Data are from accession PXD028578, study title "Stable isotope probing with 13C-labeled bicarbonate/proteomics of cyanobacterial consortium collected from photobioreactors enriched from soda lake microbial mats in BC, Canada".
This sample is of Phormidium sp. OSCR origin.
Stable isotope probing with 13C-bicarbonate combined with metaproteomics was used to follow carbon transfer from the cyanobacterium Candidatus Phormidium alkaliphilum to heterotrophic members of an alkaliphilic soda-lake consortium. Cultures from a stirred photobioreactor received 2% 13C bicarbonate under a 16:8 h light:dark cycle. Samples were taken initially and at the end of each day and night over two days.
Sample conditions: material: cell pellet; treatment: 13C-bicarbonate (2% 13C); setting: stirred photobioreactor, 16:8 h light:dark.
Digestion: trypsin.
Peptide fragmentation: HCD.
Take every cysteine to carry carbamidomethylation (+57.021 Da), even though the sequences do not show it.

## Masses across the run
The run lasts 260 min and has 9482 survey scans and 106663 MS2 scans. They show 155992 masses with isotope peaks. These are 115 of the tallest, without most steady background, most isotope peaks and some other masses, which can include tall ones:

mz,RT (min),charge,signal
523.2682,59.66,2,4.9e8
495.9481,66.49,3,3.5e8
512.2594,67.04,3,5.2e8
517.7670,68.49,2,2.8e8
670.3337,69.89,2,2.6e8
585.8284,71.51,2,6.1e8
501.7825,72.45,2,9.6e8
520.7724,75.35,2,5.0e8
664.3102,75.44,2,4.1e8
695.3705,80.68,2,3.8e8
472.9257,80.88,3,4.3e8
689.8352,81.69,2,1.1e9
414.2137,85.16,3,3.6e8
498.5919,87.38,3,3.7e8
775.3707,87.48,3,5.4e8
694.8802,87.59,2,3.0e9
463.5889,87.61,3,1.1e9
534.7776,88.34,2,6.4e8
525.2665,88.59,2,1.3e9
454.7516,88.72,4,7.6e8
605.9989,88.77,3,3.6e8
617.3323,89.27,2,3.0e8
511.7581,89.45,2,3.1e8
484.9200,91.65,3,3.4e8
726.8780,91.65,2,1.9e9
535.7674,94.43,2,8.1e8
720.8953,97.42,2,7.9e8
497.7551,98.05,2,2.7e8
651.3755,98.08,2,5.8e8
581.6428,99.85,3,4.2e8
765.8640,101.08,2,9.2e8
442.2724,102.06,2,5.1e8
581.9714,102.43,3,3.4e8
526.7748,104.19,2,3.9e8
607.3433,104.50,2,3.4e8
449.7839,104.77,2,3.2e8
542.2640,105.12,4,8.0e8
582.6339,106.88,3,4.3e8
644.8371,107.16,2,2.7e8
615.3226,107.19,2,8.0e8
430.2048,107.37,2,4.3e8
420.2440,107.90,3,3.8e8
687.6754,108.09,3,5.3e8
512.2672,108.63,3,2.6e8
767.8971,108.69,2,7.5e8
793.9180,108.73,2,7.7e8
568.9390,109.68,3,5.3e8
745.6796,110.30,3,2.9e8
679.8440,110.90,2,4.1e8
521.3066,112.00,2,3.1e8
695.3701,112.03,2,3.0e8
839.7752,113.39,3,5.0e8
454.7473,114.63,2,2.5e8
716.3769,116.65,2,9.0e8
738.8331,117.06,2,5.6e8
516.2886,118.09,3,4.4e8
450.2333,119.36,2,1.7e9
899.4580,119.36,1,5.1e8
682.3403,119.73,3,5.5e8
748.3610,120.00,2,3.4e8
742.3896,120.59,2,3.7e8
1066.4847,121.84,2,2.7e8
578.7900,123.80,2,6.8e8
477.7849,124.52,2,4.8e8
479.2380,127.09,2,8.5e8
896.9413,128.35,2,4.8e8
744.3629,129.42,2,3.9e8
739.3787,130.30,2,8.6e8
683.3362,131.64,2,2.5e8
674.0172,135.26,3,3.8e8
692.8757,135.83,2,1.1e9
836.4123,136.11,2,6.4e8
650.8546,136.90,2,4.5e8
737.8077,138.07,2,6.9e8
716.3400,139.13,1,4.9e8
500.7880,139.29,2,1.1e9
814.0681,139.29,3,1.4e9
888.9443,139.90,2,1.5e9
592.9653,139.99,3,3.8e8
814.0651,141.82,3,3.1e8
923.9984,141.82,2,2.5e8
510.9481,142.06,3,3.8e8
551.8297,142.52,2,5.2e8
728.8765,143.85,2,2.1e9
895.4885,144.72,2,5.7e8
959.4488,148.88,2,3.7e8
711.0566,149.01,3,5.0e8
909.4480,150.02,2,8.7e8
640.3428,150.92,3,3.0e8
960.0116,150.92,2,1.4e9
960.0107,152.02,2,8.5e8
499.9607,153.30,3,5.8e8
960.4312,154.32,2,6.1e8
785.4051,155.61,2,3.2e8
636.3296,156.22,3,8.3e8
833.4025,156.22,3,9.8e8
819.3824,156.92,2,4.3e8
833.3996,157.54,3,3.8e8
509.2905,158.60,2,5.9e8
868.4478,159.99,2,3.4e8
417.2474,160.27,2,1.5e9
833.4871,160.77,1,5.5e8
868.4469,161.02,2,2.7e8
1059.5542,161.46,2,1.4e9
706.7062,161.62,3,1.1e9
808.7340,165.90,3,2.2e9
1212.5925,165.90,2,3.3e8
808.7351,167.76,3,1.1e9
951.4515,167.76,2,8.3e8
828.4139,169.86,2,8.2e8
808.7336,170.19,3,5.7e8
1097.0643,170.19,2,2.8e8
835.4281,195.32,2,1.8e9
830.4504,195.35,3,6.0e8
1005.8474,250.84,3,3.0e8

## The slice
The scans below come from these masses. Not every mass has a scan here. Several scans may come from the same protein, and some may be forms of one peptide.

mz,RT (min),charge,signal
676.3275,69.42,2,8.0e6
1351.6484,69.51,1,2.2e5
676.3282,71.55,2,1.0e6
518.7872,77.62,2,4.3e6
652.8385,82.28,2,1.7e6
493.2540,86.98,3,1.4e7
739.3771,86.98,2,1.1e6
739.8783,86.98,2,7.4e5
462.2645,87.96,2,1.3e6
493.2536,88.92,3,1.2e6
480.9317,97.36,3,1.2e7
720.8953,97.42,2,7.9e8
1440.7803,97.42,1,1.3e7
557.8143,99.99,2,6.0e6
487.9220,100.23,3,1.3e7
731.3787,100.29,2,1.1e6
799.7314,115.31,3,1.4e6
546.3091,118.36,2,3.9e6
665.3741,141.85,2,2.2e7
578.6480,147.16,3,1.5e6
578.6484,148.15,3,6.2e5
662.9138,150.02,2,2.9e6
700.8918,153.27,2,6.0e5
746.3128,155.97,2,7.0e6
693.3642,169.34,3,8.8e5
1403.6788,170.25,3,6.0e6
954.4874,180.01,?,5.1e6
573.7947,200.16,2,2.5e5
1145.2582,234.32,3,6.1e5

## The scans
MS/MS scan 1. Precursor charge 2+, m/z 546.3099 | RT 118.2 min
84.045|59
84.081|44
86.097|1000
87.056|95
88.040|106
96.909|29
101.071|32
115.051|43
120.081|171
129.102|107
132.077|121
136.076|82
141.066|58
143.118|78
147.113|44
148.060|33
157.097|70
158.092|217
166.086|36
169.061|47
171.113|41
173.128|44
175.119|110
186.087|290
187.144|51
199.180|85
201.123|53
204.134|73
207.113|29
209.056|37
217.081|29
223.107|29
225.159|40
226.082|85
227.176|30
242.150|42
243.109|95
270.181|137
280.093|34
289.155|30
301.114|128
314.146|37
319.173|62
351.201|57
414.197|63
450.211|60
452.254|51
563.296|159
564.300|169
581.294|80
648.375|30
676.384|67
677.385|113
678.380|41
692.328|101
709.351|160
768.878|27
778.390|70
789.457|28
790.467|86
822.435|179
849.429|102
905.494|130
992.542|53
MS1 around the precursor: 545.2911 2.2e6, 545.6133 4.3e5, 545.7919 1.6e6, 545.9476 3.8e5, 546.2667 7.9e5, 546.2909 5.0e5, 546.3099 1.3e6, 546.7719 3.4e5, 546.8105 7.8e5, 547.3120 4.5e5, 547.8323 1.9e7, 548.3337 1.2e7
Potential peptides:
- VGIIQETFGK (confident)
Explained peaks:
ion	m/z
y1	147.113
y2	204.134
y3	351.201
y4	452.254
y5	581.294
y6	709.351
y7	822.435
y9	992.542
b2	157.097
b3	270.181
y6-NH3	692.328
a2	129.102
immonium E-H2O	84.045
immonium K-NH3	84.081
immonium L/I	86.097
immonium Q	101.071
immonium F	120.081

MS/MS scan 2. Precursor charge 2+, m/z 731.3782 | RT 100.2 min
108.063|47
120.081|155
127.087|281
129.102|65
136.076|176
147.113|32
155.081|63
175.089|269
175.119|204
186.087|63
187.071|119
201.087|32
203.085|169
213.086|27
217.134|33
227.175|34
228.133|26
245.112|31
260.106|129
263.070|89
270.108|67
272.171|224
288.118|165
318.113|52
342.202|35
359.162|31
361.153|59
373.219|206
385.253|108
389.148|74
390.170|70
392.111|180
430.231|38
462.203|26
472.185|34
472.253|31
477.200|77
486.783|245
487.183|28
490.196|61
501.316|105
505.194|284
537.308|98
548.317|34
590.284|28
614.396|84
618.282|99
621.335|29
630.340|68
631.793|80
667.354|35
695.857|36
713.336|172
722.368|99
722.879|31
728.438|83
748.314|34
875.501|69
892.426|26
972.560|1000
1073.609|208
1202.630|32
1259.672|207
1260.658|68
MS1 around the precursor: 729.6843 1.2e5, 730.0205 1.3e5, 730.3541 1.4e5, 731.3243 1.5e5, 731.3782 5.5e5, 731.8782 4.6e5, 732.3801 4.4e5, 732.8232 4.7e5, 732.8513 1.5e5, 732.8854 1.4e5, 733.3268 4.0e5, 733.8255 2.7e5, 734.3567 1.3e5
Potential peptides:
- AMGETPFNLKTPR (confident)
Explained peaks:
ion	m/z
y1	175.119
y2	272.171
y3	373.219
y4	501.316
y5	614.396
y6	728.438
y7	875.501
y8	972.560
y8++	486.783
y9	1073.609
y9++	537.308
y11	1259.672
y11++	630.340
y12++	695.857
b2	203.085
b3	260.106
b4	389.148
b5	490.196
y11-H2O++	621.335
b5-H2O	472.185
a2	175.089
a4	361.153
a5	462.203
parent-H2O++	722.368
int. GE	187.071
int. NL	228.133
int. GET-H2O	270.108
int. GET	288.118
int. MGE	318.113
int. PFNL	472.253
immonium F	120.081

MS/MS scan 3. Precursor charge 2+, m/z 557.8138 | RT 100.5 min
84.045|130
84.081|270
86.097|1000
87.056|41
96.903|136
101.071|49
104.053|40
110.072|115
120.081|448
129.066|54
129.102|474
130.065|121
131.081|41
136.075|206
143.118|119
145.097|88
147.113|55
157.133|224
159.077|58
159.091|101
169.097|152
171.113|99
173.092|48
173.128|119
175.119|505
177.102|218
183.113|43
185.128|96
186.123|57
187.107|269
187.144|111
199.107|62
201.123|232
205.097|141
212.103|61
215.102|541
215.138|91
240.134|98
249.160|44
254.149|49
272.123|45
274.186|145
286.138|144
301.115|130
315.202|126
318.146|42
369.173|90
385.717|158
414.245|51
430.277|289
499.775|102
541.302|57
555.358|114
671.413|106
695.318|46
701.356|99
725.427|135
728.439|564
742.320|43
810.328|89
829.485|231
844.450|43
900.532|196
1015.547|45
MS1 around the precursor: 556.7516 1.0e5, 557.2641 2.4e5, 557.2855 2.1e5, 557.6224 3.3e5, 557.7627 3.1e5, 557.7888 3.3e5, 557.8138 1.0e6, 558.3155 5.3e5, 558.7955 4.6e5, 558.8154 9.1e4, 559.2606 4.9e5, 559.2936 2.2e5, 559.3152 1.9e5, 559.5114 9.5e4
Potential peptides:
- VN[+0.9840]ATGLQGVVR (confident)
Explained peaks:
ion	m/z
y1	175.119
y2	274.186
y4	430.277
y6	671.413
y7	728.439
y8	829.485
y9	900.532
y10	1015.547
b2	215.102
b3	286.138
y5-NH3	541.302
b4-H2O	369.173
a2	187.107
int. TG-CO	131.081
int. GL-CO	143.118
int. AT-CO	145.097
int. TG	159.077
int. GL	171.113
int. AT	173.092
immonium Q-NH3	84.045
immonium L/I	86.097
immonium Q	101.071

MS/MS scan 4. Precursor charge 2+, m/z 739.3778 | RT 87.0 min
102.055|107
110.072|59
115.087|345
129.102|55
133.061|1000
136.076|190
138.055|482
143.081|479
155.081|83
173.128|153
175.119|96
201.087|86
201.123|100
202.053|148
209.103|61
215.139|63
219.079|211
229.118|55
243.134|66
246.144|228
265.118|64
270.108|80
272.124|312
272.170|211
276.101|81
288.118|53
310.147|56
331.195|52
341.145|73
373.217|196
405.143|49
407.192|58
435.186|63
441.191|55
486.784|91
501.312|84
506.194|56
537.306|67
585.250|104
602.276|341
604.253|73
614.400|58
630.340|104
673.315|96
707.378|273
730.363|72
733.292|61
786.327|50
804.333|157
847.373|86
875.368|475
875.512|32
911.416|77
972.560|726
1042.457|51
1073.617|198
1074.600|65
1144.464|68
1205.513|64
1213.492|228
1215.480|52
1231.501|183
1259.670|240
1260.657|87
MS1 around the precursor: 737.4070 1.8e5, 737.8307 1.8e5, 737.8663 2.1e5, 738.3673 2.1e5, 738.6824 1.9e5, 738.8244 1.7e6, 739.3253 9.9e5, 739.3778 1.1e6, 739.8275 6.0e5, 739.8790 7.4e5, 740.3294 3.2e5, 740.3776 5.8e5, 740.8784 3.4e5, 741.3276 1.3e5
Relative to scan 2, this peptide measures about 16.00 Da heavier. The peaks in common include scan 2's y5, y7, y8, y8++, y9, y9++, y11 and y11++. Shifted by that mass: that scan's b2 to 219.079, b3 to 276.101, b4 to 405.143, b5 to 506.194.
Potential peptides:
- AM[+15.9949]GETPFNLKTPR (confident)
Explained peaks:
ion	m/z
y1	175.119
y2	272.170
y3	373.217
y4	501.312
y5	614.400
y7	875.512
y8	972.560
y8++	486.784
y9	1073.617
y9++	537.306
y11	1259.670
y11++	630.340
b2	219.079
b3	276.101
b4	405.143
b5	506.194
b2-CH4SO	155.081
b4-CH4SO	341.145
parent-CH4SO++	707.378
parent-H2O++	730.363
int. GET-H2O	270.108
int. GET	288.118
immonium E	102.055

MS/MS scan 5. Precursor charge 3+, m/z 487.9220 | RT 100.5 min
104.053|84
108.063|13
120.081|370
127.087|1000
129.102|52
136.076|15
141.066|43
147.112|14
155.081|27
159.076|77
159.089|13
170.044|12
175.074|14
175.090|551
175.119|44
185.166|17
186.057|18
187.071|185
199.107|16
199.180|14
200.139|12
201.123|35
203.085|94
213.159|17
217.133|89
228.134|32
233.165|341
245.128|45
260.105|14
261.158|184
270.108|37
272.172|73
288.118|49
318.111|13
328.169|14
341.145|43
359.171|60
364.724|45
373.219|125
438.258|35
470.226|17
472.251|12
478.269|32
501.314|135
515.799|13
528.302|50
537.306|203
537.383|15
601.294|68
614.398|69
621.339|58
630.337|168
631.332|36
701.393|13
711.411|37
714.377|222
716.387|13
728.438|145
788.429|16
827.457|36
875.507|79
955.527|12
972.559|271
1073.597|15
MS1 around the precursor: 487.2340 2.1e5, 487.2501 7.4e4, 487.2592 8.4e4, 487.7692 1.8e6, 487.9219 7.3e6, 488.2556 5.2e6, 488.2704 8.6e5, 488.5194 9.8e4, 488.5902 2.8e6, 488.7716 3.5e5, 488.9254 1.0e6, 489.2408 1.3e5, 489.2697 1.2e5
The same neutral mass as scan 2, at another charge and at about the same time. The peaks in common include that scan's y4, y5, y6, y7, y8, y9, y9++ and y11++.
Potential peptides:
- AMGETPFNLKTPR (confident)
Explained peaks:
ion	m/z
y1	175.119
y2	272.172
y3	373.219
y4	501.314
y5	614.398
y6	728.438
y6++	364.724
y7	875.507
y7++	438.258
y8	972.559
y9	1073.597
y9++	537.306
y11++	630.337
b2	203.085
b3	260.105
y6-NH3	711.411
y8-NH3	955.527
y8-NH3++	478.269
y9-H2O++	528.302
y11-H2O++	621.339
a2	175.090
int. GE-CO	159.076
int. GE	187.071
int. TP	199.107
int. NL-CO	200.139
int. PF-CO	217.133
int. NL	228.134
int. PF	245.128
int. GET-H2O	270.108
int. GET	288.118
int. MGE	318.111
int. PFN	359.171
int. PFNL	472.251
int. PFNLKT	701.393
immonium M	104.053
immonium F	120.081

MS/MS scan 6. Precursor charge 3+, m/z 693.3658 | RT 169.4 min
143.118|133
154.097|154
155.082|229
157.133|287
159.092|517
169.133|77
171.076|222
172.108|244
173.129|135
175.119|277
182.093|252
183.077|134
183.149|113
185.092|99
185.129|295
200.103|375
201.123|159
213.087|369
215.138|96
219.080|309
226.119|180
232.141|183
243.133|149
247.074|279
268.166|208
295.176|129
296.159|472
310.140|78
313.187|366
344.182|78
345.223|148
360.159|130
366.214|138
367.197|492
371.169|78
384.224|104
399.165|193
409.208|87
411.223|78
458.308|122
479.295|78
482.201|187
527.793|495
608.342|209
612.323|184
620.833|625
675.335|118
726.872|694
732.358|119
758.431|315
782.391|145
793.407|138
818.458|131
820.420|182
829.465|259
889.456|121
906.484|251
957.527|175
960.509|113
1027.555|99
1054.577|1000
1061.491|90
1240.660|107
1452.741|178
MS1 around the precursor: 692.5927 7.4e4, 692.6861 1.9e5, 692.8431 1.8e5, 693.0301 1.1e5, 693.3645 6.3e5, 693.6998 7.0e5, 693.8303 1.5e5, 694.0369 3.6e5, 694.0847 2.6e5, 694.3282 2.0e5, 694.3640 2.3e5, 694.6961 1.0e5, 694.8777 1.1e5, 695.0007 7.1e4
Potential peptides:
- QAIALEPDWPQAHYLLGR (confident)
Explained peaks:
ion	m/z
y1	175.119
y2	232.141
y3	345.223
y4	458.308
y6	758.431
y7	829.465
y8	957.527
y9	1054.577
y9++	527.793
y10	1240.660
y10++	620.833
y12	1452.741
y12++	726.872
b2	200.103
b3	313.187
b4	384.224
y10-NH3++	612.323
y13-H2O++	782.391
b2-H2O	182.093
b2-NH3	183.077
b3-H2O	295.176
b3-NH3	296.159
b4-H2O	366.214
b4-NH3	367.197
b5-H2O	479.295
b6-H2O	608.342
b8-H2O	820.420
a2	172.108
int. AI-CO	157.133
int. PD-CO	185.092
int. AI	185.129
int. PD	213.087
int. LE-CO	215.138
int. PQ	226.119
int. LE	243.133
int. PDW	399.165
int. ALEP	411.223
immonium W	159.092

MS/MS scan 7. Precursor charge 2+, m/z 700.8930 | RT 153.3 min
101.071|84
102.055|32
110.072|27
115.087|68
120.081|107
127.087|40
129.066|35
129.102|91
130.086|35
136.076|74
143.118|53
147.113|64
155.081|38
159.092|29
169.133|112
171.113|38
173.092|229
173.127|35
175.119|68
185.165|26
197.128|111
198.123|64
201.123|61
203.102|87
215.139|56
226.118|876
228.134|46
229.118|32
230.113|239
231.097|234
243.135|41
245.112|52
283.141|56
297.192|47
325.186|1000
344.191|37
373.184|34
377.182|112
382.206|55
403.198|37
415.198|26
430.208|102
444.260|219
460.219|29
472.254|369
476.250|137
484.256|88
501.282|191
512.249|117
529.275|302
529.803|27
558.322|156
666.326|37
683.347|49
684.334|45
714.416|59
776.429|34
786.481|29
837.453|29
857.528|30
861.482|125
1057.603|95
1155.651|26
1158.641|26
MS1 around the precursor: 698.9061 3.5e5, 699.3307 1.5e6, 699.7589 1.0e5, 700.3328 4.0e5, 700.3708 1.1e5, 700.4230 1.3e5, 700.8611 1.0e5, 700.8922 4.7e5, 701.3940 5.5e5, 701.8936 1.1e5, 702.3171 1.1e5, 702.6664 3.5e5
Potential peptides:
- LETEAALQALVSR (doubtful)
Explained peaks:
ion	m/z
y1	175.119
y7	786.481
y8	857.528
y10	1057.603
y11	1158.641
b2	243.135
y3-NH3	344.191
a2	215.139
immonium Q	101.071
immonium E	102.055

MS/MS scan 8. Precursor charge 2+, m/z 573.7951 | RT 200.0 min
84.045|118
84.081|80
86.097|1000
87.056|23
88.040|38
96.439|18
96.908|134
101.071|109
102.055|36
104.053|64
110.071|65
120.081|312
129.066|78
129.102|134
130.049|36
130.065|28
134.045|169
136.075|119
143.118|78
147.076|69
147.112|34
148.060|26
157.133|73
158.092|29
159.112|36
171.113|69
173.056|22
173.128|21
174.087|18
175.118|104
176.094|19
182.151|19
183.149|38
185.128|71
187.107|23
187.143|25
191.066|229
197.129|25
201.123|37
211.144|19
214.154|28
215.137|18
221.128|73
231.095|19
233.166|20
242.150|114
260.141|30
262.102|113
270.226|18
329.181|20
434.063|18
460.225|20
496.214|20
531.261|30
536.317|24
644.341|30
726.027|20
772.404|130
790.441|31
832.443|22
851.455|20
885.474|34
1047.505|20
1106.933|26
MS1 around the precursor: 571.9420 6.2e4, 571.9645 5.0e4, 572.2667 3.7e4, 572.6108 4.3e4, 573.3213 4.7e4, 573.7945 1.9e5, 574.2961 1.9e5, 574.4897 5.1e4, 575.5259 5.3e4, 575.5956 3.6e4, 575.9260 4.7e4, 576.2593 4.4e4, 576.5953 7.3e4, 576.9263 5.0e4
Potential peptides:
- MKEAALQIAGD (confident)
Explained peaks:
ion	m/z
y1	134.045
y2	191.066
y3	262.102
b2	260.141
b4	460.225
b5	531.261
b6	644.341
b7	772.404
b8	885.474
y2-H2O	173.056
int. AG	129.066
int. AL-CO	157.133
int. AL	185.128
int. LQ-CO	214.154
int. LQ	242.150
int. KEA	329.181
immonium E-H2O	84.045
immonium K-NH3	84.081
immonium L/I	86.097
immonium D	88.040
immonium Q	101.071
immonium E	102.055
immonium M	104.053

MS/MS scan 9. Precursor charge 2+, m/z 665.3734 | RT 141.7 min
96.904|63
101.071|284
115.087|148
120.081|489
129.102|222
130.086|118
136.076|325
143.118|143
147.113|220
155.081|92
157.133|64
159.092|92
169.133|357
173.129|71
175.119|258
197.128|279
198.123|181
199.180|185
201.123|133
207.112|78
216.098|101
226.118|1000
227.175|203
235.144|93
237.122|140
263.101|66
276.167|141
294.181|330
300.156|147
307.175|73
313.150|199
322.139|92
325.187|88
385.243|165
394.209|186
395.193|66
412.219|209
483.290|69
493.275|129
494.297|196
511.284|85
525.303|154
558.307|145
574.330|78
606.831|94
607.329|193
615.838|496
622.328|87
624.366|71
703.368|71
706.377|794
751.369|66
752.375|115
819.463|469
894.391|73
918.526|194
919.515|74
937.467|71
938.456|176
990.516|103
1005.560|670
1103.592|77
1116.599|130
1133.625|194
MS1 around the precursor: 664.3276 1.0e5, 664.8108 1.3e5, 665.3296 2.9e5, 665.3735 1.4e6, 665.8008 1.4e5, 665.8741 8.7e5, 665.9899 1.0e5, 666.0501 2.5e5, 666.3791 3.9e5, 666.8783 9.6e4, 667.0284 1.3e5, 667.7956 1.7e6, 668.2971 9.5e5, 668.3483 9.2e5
Potential peptides:
- VPQSVLPDTVFK (confident)
Explained peaks:
ion	m/z
y1	147.113
y2	294.181
y4	494.297
y6	706.377
y7	819.463
y8	918.526
y9	1005.560
y10	1133.625
y11++	615.838
b2	197.128
b3	325.187
b4	412.219
b5	511.284
b6	624.366
y1-H2O	129.102
y1-NH3	130.086
y10-NH3	1116.599
y10-H2O++	558.307
y11-H2O++	606.831
y11-NH3++	607.329
b3-H2O	307.175
b4-H2O	394.209
b4-NH3	395.193
b5-H2O	493.275
a2	169.133
a5	483.290
int. TV-CO	173.129
int. PQ-CO	198.123
int. TV	201.123
int. QS	216.098
int. PQ	226.118
int. PQS	313.150
int. PQSVL	525.303
immonium Q	101.071
immonium F	120.081

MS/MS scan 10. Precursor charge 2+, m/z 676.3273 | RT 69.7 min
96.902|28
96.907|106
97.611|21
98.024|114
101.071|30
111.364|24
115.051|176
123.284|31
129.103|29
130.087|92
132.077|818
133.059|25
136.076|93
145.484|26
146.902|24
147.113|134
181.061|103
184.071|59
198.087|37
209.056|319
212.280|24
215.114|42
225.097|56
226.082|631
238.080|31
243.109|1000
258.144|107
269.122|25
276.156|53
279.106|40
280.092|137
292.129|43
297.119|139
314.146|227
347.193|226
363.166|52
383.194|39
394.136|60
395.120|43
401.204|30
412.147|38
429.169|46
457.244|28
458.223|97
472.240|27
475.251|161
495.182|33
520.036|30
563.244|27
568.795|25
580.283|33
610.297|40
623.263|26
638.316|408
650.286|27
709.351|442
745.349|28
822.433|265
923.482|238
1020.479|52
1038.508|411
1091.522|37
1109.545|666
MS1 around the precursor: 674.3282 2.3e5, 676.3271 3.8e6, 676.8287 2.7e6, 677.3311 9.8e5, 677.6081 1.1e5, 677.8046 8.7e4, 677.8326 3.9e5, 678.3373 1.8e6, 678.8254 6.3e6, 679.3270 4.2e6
Potential peptides:
- NQADTLAYQAEK (confident)
Explained peaks:
ion	m/z
y1	147.113
y2	276.156
y3	347.193
y4	475.251
y5	638.316
y6	709.351
y7	822.433
y8	923.482
y9	1038.508
y10	1109.545
b2	243.109
b3	314.146
b4	429.169
y1-H2O	129.103
y1-NH3	130.087
y2-H2O	258.144
y4-H2O	457.244
y4-NH3	458.223
y11-H2O++	610.297
b2-H2O	225.097
b2-NH3	226.082
b3-NH3	297.119
b4-NH3	412.147
a2	215.114
int. YQ	292.129
int. AYQ	363.166
int. ADTL	401.204
immonium Q	101.071
immonium Y	136.076

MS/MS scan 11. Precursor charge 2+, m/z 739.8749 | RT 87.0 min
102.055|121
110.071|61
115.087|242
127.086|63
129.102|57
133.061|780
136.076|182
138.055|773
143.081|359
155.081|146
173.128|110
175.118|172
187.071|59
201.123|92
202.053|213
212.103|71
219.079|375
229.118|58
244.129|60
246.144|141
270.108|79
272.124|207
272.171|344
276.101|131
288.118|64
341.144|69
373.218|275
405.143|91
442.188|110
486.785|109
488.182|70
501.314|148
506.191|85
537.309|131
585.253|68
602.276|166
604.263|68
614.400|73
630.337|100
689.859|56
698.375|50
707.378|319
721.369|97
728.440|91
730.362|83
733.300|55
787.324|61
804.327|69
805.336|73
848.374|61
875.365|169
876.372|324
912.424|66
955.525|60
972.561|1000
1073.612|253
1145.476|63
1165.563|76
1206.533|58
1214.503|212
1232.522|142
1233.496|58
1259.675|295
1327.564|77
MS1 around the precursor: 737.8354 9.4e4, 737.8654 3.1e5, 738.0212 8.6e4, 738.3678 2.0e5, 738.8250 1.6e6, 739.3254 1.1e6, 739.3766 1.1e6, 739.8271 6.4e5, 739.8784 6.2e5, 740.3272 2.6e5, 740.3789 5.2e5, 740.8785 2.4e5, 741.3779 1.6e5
Potential peptides:
- AM[+15.9949]GETPFNLKTPR with an M+1 precursor (fairly confident)
Explained peaks:
ion	m/z
y1	175.118
y2	272.171
y3	373.218
y4	501.314
y5	614.400
y6	728.440
y8	972.561
y8++	486.785
y9	1073.612
y9++	537.309
y11	1259.675
y11++	630.337
b2	219.079
b3	276.101
b4	405.143
b5	506.191
b2-CH4SO	155.081
b3-CH4SO	212.103
b4-CH4SO	341.144
b5-H2O	488.182
parent-CH4SO++	707.378
int. GET-H2O	270.108
int. GET	288.118
immonium E	102.055

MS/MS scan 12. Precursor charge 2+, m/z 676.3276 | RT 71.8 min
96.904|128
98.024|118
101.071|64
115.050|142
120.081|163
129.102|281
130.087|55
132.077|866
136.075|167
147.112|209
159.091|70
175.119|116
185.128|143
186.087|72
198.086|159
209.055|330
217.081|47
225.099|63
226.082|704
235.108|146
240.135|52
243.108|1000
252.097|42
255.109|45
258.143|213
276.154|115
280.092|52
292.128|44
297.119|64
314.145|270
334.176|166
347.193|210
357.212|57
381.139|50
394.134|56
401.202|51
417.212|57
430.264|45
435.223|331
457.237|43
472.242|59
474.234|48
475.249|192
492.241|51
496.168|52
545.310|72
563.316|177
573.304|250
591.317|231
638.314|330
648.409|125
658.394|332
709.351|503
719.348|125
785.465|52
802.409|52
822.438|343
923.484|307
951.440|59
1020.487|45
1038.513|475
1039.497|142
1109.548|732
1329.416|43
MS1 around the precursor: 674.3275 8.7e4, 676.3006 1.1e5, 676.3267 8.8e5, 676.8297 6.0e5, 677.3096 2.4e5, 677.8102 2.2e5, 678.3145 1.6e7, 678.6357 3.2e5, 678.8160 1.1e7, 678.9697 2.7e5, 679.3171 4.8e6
Same precursor as scan 10, but 2 min later. Recurring here: scan 10's y3, y4, y5, y6, y7, y8, y9 and y10.
Potential peptides:
- NQADTLAYQAEK (confident)
Explained peaks:
ion	m/z
y1	147.112
y2	276.154
y3	347.193
y4	475.249
y5	638.314
y6	709.351
y7	822.438
y8	923.484
y9	1038.513
y10	1109.548
b2	243.108
b3	314.145
y1-H2O	129.102
y1-NH3	130.087
y2-H2O	258.143
y4-H2O	457.237
b2-H2O	225.099
b2-NH3	226.082
b3-NH3	297.119
int. LA	185.128
int. DT	217.081
int. AY	235.108
int. YQ	292.128
int. ADTL	401.202
immonium Q	101.071
immonium Y	136.075

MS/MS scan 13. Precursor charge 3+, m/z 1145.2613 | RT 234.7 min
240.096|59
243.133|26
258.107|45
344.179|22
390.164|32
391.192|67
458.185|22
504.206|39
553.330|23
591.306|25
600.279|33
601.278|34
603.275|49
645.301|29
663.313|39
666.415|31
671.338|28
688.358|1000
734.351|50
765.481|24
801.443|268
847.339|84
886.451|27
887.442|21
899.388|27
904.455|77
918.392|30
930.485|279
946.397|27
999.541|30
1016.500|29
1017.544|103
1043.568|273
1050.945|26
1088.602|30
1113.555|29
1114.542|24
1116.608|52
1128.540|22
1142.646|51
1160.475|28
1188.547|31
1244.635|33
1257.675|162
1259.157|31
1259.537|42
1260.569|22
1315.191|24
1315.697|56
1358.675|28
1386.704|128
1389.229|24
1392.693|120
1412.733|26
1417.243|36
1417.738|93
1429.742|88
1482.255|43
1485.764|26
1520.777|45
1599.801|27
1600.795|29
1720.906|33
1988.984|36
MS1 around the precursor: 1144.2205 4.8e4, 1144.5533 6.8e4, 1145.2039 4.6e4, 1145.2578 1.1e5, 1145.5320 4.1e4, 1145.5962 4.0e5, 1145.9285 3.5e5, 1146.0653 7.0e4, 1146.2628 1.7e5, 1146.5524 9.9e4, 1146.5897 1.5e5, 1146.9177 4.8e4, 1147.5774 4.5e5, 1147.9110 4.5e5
Potential peptides: unidentified

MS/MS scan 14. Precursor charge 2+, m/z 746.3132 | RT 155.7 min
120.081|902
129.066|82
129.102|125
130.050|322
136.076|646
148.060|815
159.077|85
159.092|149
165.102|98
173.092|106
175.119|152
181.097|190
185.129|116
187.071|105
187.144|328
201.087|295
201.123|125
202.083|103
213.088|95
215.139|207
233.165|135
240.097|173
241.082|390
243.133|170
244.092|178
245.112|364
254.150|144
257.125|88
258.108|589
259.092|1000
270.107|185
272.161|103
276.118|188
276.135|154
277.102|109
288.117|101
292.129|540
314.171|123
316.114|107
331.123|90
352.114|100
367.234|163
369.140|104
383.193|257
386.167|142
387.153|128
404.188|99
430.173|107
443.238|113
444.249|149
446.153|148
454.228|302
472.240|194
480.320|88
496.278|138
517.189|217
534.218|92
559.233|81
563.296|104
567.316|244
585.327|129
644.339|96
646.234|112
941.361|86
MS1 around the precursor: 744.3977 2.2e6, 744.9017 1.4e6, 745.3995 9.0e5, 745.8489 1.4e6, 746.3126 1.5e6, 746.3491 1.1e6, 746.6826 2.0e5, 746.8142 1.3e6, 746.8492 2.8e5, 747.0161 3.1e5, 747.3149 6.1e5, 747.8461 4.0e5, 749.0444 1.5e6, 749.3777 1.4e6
Potential peptides:
- YQWDQGYFQQE (leaning)
Explained peaks:
ion	m/z
y1	148.060
y2	276.118
b2	292.129
b7	941.361
y1-H2O	130.050
y2-H2O	258.108
y2-NH3	259.092
y3-H2O	386.167
y3-NH3	387.153
y4-NH3	534.218
int. DQ	244.092
int. QQ	257.125
int. FQ	276.135
int. QWD	430.173
immonium F	120.081
immonium Y	136.076
immonium W	159.092

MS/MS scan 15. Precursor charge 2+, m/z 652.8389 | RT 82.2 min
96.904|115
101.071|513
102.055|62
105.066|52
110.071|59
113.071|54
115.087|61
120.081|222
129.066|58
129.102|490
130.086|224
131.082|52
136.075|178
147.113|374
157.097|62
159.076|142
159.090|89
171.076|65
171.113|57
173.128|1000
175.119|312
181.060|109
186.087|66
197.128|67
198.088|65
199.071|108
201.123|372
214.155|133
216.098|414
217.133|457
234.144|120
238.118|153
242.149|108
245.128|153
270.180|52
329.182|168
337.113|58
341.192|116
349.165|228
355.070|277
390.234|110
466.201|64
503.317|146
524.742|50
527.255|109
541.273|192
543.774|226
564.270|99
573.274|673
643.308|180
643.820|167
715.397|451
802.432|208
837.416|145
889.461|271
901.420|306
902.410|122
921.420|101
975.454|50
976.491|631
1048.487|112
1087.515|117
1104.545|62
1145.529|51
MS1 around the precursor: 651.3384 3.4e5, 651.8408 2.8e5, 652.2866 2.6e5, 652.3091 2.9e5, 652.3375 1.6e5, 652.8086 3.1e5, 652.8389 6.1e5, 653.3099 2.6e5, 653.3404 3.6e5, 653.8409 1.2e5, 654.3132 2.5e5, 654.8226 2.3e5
Potential peptides:
- SLQSSSPDLSGVK (confident)
Explained peaks:
ion	m/z
y1	147.113
y4	390.234
y5	503.317
y7	715.397
y8	802.432
y9	889.461
y10	976.491
y11	1104.545
b2	201.123
b3	329.182
y1-H2O	129.102
y1-NH3	130.086
y11-NH3	1087.515
y11-H2O++	543.774
a2	173.128
immonium Q	101.071

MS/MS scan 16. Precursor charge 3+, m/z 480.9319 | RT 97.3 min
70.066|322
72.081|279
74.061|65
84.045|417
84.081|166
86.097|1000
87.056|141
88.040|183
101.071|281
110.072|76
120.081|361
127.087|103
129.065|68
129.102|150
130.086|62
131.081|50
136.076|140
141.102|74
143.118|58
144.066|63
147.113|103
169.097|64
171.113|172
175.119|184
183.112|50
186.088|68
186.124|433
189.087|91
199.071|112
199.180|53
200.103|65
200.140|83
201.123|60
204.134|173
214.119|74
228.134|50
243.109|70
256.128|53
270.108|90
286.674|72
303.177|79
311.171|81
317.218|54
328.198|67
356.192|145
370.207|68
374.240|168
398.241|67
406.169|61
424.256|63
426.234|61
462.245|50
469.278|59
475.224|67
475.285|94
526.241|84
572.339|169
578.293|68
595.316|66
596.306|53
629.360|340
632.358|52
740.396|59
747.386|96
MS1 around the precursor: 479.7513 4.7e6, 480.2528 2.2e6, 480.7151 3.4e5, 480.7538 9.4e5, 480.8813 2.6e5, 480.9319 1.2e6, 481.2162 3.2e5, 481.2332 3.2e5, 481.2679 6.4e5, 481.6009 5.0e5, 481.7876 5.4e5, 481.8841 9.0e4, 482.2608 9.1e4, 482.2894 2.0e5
Potential peptides:
- LGANIGSAQGPTGLGK (confident)
Explained peaks:
ion	m/z
y1	147.113
y1++	74.061
y2	204.134
y3	317.218
y4	374.240
y5	475.285
y6	572.339
y6++	286.674
y7	629.360
b2	171.113
b4	356.192
b5	469.278
y1-H2O	129.102
y1-NH3	130.086
y2-H2O	186.124
y8-NH3	740.396
y8-H2O++	370.207
b7-H2O	595.316
b7-NH3	596.306
a2	143.118
a4	328.198
int. GLG	228.134
int. GAN	243.109
int. GPT	256.128
int. PTGLG	426.234
immonium P	70.066
immonium Q-NH3	84.045
immonium K-NH3	84.081
immonium L/I	86.097
immonium N	87.056
immonium Q	101.071

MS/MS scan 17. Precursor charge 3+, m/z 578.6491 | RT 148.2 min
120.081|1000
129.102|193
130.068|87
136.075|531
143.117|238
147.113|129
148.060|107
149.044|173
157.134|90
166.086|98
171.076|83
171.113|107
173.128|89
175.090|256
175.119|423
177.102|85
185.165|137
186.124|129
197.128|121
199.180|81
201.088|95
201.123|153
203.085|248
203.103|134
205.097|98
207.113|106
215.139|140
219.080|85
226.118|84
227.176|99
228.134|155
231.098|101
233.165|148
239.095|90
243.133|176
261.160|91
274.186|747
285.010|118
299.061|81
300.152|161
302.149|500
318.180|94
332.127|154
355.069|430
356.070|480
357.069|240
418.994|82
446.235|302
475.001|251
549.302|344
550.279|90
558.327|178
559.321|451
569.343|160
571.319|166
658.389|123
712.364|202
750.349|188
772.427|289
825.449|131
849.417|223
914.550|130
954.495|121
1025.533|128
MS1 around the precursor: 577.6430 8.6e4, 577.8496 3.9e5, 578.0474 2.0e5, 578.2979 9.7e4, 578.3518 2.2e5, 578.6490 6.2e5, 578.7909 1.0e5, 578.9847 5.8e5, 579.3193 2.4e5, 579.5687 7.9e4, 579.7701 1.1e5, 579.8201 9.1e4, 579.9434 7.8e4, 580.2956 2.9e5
Potential peptides:
- QAHNVAEVLNVIGDVR (confident)
Explained peaks:
ion	m/z
y1	175.119
y2	274.186
y4	446.235
y5	559.321
y6	658.389
y7	772.427
b5	550.279
b7	750.349
b8	849.417
b6-H2O++	302.149
int. VAE	300.152

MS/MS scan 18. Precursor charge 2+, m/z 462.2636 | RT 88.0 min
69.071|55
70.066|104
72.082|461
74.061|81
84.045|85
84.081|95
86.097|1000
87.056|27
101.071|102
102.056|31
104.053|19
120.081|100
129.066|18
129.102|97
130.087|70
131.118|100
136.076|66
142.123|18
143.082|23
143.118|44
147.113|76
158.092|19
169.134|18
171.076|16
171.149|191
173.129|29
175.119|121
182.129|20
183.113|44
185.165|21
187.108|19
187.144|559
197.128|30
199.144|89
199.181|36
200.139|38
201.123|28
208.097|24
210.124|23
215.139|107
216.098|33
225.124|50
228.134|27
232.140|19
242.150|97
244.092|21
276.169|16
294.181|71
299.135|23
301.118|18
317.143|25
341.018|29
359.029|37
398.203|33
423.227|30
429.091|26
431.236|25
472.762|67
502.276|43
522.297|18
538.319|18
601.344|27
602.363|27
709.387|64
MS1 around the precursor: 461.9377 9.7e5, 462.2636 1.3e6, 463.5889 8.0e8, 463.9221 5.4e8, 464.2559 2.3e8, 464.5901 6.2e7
Potential peptides:
- TLTNTVFK (leaning)
Explained peaks:
ion	m/z
y1	147.113
y2	294.181
y6	709.387
b2	215.139
y1-H2O	129.102
y1-NH3	130.087
y2-H2O	276.169
b2-H2O	197.128
a1	74.061
a2	187.144
int. TV-CO	173.129
int. TV-H2O	183.113
int. TV	201.123
int. TN	216.098
int. TNT-H2O	299.135
int. TNT	317.143
immonium V	72.082
immonium K-NH3	84.081
immonium L/I	86.097
immonium N	87.056
immonium F	120.081

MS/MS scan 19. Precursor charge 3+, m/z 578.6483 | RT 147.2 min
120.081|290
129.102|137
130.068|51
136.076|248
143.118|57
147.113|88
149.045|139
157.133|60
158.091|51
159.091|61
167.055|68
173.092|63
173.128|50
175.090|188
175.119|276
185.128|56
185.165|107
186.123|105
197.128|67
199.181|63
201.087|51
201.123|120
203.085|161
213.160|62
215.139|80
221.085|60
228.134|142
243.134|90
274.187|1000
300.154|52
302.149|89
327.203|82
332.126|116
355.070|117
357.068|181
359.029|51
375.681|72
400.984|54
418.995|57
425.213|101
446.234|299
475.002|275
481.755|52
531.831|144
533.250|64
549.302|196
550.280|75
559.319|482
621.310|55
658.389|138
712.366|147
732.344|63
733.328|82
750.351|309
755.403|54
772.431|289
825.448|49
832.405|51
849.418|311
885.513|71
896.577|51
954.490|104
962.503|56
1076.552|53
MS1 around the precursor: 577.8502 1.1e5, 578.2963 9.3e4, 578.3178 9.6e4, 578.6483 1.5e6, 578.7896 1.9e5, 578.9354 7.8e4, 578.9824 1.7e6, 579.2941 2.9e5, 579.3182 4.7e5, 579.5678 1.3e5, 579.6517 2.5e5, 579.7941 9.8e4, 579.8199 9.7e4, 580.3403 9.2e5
Same precursor as scan 17. Shared peaks include scan 17's b7, b8, y1, y2, y4, y5, y6 and y7.
Potential peptides:
- QAHNVAEVLNVIGDVR (confident)
Explained peaks:
ion	m/z
y1	175.119
y2	274.187
y4	446.234
y5	559.319
y6	658.389
y7	772.431
y8	885.513
b6	621.310
b7	750.351
b7++	375.681
b8	849.418
b8++	425.213
b9	962.503
b9++	481.755
b10	1076.552
y1-NH3	158.091
y7-NH3	755.403
b5-NH3	533.250
b7-H2O	732.344
b7-NH3	733.328
int. AE-CO	173.092
int. VL-CO	185.165
int. AE	201.087
int. VL	213.160
int. LN	228.134
int. VAE	300.154
int. VLN	327.203

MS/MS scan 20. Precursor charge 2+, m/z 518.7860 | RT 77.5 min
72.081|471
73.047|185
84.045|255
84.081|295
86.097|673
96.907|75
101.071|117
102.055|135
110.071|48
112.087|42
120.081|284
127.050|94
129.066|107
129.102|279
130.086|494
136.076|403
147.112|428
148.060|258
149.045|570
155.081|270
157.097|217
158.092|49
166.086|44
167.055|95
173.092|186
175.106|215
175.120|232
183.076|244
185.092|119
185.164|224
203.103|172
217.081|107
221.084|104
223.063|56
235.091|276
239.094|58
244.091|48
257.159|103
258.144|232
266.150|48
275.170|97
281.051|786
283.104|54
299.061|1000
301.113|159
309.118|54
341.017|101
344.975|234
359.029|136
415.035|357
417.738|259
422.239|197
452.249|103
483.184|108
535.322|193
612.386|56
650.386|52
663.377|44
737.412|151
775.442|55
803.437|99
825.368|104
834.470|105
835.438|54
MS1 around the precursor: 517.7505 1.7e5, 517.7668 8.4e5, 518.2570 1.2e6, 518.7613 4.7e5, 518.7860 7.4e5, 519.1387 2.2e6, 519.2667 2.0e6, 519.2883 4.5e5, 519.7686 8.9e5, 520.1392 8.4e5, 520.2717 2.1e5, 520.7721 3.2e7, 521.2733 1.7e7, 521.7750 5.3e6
Potential peptides:
- TTPSVVAYAK (leaning)
Explained peaks:
ion	m/z
y1	147.112
y4	452.249
y6	650.386
y7	737.412
y8	834.470
y8++	417.738
b2	203.103
y1-H2O	129.102
y1-NH3	130.086
b2-H2O	185.092
a2	175.106
immonium V	72.081
immonium K-NH3	84.081
immonium Y	136.076

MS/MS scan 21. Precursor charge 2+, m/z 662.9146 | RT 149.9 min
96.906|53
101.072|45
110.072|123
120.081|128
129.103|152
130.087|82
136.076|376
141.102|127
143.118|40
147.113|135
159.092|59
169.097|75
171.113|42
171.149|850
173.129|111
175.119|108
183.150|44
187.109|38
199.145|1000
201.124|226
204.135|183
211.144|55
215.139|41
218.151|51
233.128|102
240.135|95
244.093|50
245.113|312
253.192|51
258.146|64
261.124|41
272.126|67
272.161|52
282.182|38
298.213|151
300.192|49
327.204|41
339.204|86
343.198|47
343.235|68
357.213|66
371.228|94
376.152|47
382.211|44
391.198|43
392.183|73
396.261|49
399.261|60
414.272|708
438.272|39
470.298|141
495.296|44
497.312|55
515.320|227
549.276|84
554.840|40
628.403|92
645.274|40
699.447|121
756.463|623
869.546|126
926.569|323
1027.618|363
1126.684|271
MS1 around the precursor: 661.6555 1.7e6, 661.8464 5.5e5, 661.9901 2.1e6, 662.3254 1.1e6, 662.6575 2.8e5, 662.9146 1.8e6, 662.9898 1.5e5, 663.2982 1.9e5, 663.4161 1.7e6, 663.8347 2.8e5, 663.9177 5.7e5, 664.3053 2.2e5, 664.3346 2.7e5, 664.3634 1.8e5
Potential peptides:
- VVVTGLGAITPIGK (confident)
Explained peaks:
ion	m/z
y1	147.113
y2	204.135
y4	414.272
y5	515.320
y6	628.403
y7	699.447
y8	756.463
y9	869.546
y10	926.569
y11	1027.618
y12	1126.684
b2	199.145
b3	298.213
b4	399.261
y1-H2O	129.103
y1-NH3	130.087
y2-NH3	187.109
y3-NH3	300.192
y4-H2O	396.261
y5-H2O	497.312
y12-H2O++	554.840
b5-H2O	438.272
a2	171.149
int. GL-CO	143.118
int. GL	171.113
int. VT-CO	173.129
int. PI-CO	183.150
int. VT	201.124
int. PI	211.144
int. IT	215.139
int. VTG-H2O	240.135
int. VTG	258.146
int. TGL	272.161
int. GAIT	343.198
int. VVTG	357.213
int. VTGL	371.228

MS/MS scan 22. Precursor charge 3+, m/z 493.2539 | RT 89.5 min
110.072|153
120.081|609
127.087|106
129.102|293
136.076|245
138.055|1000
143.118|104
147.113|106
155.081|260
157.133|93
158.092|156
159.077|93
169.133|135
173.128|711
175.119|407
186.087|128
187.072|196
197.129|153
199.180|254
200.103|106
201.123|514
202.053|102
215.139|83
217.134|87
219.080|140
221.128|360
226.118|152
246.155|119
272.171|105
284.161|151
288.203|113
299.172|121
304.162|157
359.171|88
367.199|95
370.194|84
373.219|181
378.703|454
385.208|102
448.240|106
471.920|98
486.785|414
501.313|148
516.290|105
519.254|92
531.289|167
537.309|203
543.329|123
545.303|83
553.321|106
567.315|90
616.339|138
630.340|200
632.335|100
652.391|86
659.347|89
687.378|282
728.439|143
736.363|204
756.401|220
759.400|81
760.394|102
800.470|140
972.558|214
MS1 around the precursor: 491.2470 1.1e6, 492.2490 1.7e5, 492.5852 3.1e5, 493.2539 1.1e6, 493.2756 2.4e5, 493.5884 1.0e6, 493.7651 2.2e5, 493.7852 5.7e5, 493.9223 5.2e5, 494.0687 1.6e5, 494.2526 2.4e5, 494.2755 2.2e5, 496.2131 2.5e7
The same neutral mass as scan 4, at another charge, but 3 min later. The peaks in common include scan 4's y1, y2, y3, y4, y8, y8++, y9++ and y11++.
Potential peptides:
- AM[+15.9949]GETPFNLKTPR (confident)
Explained peaks:
ion	m/z
y1	175.119
y2	272.171
y3	373.219
y4	501.313
y6	728.439
y8	972.558
y8++	486.785
y9++	537.309
y11++	630.340
b2	219.080
y1-NH3	158.092
b2-CH4SO	155.081
parent-CH4SO+++	471.920
int. PFN	359.171
immonium F	120.081

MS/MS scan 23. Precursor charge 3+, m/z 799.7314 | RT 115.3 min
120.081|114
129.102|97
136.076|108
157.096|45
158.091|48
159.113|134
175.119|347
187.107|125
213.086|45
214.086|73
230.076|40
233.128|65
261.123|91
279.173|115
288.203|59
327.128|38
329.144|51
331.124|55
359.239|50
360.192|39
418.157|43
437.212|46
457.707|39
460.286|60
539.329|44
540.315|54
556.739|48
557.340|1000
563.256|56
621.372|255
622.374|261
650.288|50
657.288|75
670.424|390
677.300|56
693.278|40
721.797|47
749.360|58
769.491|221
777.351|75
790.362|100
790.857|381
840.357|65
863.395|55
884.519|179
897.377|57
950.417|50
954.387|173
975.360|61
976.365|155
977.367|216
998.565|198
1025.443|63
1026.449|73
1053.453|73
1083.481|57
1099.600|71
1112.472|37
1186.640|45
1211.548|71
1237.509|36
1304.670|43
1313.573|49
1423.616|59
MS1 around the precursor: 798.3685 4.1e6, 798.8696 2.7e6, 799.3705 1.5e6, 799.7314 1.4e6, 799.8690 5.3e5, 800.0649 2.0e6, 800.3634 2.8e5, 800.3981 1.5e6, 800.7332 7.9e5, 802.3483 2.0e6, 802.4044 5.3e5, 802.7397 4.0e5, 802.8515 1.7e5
Potential peptides:
- VSPNDHVNYGQSTNDVIPTAIR (confident)
Explained peaks:
ion	m/z
y1	175.119
y2	288.203
y3	359.239
y4	460.286
y5	557.340
y5++	279.173
y6	670.424
y7	769.491
y8	884.519
y9	998.565
y10	1099.600
y11	1186.640
b2	187.107
b6	650.288
b7	749.360
b8	863.395
b10	1083.481
b11	1211.548
y1-NH3	158.091
y5-H2O	539.329
y5-NH3	540.315
a2	159.113
int. ND	230.076
int. PND	327.128
int. NDV	329.144
int. TND	331.124
int. STND	418.157
int. PNDHV	563.256
int. PNDHVN	677.300
immonium Y	136.076

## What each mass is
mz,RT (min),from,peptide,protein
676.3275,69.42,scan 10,NQADTLAYQAEK,-
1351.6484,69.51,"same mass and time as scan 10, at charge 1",NQADTLAYQAEK,-
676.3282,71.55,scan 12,NQADTLAYQAEK,-
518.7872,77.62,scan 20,TTPSVVAYAK (uncertain),-
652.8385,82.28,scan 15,SLQSSSPDLSGVK,-
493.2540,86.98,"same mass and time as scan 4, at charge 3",AM[+15.9949]GETPFNLKTPR,-
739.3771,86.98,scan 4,AM[+15.9949]GETPFNLKTPR,-
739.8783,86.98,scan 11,AM[+15.9949]GETPFNLKTPR with an M+1 precursor,-
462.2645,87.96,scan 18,TLTNTVFK (uncertain),-
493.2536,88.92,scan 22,AM[+15.9949]GETPFNLKTPR,-
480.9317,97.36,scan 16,LGANIGSAQGPTGLGK,-
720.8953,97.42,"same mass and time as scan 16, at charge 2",LGANIGSAQGPTGLGK,-
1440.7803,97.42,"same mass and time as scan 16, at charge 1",LGANIGSAQGPTGLGK,-
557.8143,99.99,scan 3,VN[+0.9840]ATGLQGVVR,-
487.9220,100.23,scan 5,AMGETPFNLKTPR,-
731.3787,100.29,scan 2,AMGETPFNLKTPR,-
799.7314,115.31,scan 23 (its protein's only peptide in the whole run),VSPNDHVNYGQSTNDVIPTAIR,aspartate ammonia-lyase (K9VGM3) (rests on one peptide)
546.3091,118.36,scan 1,VGIIQETFGK,-
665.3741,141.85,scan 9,VPQSVLPDTVFK,-
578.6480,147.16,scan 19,QAHNVAEVLNVIGDVR,-
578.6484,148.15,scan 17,QAHNVAEVLNVIGDVR,-
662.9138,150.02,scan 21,VVVTGLGAITPIGK,-
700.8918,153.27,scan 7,LETEAALQALVSR (only a guess),-
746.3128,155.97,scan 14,YQWDQGYFQQE (uncertain),-
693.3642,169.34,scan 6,QAIALEPDWPQAHYLLGR,-
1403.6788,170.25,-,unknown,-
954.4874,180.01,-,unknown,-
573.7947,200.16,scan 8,MKEAALQIAGD,-
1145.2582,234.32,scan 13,unknown,-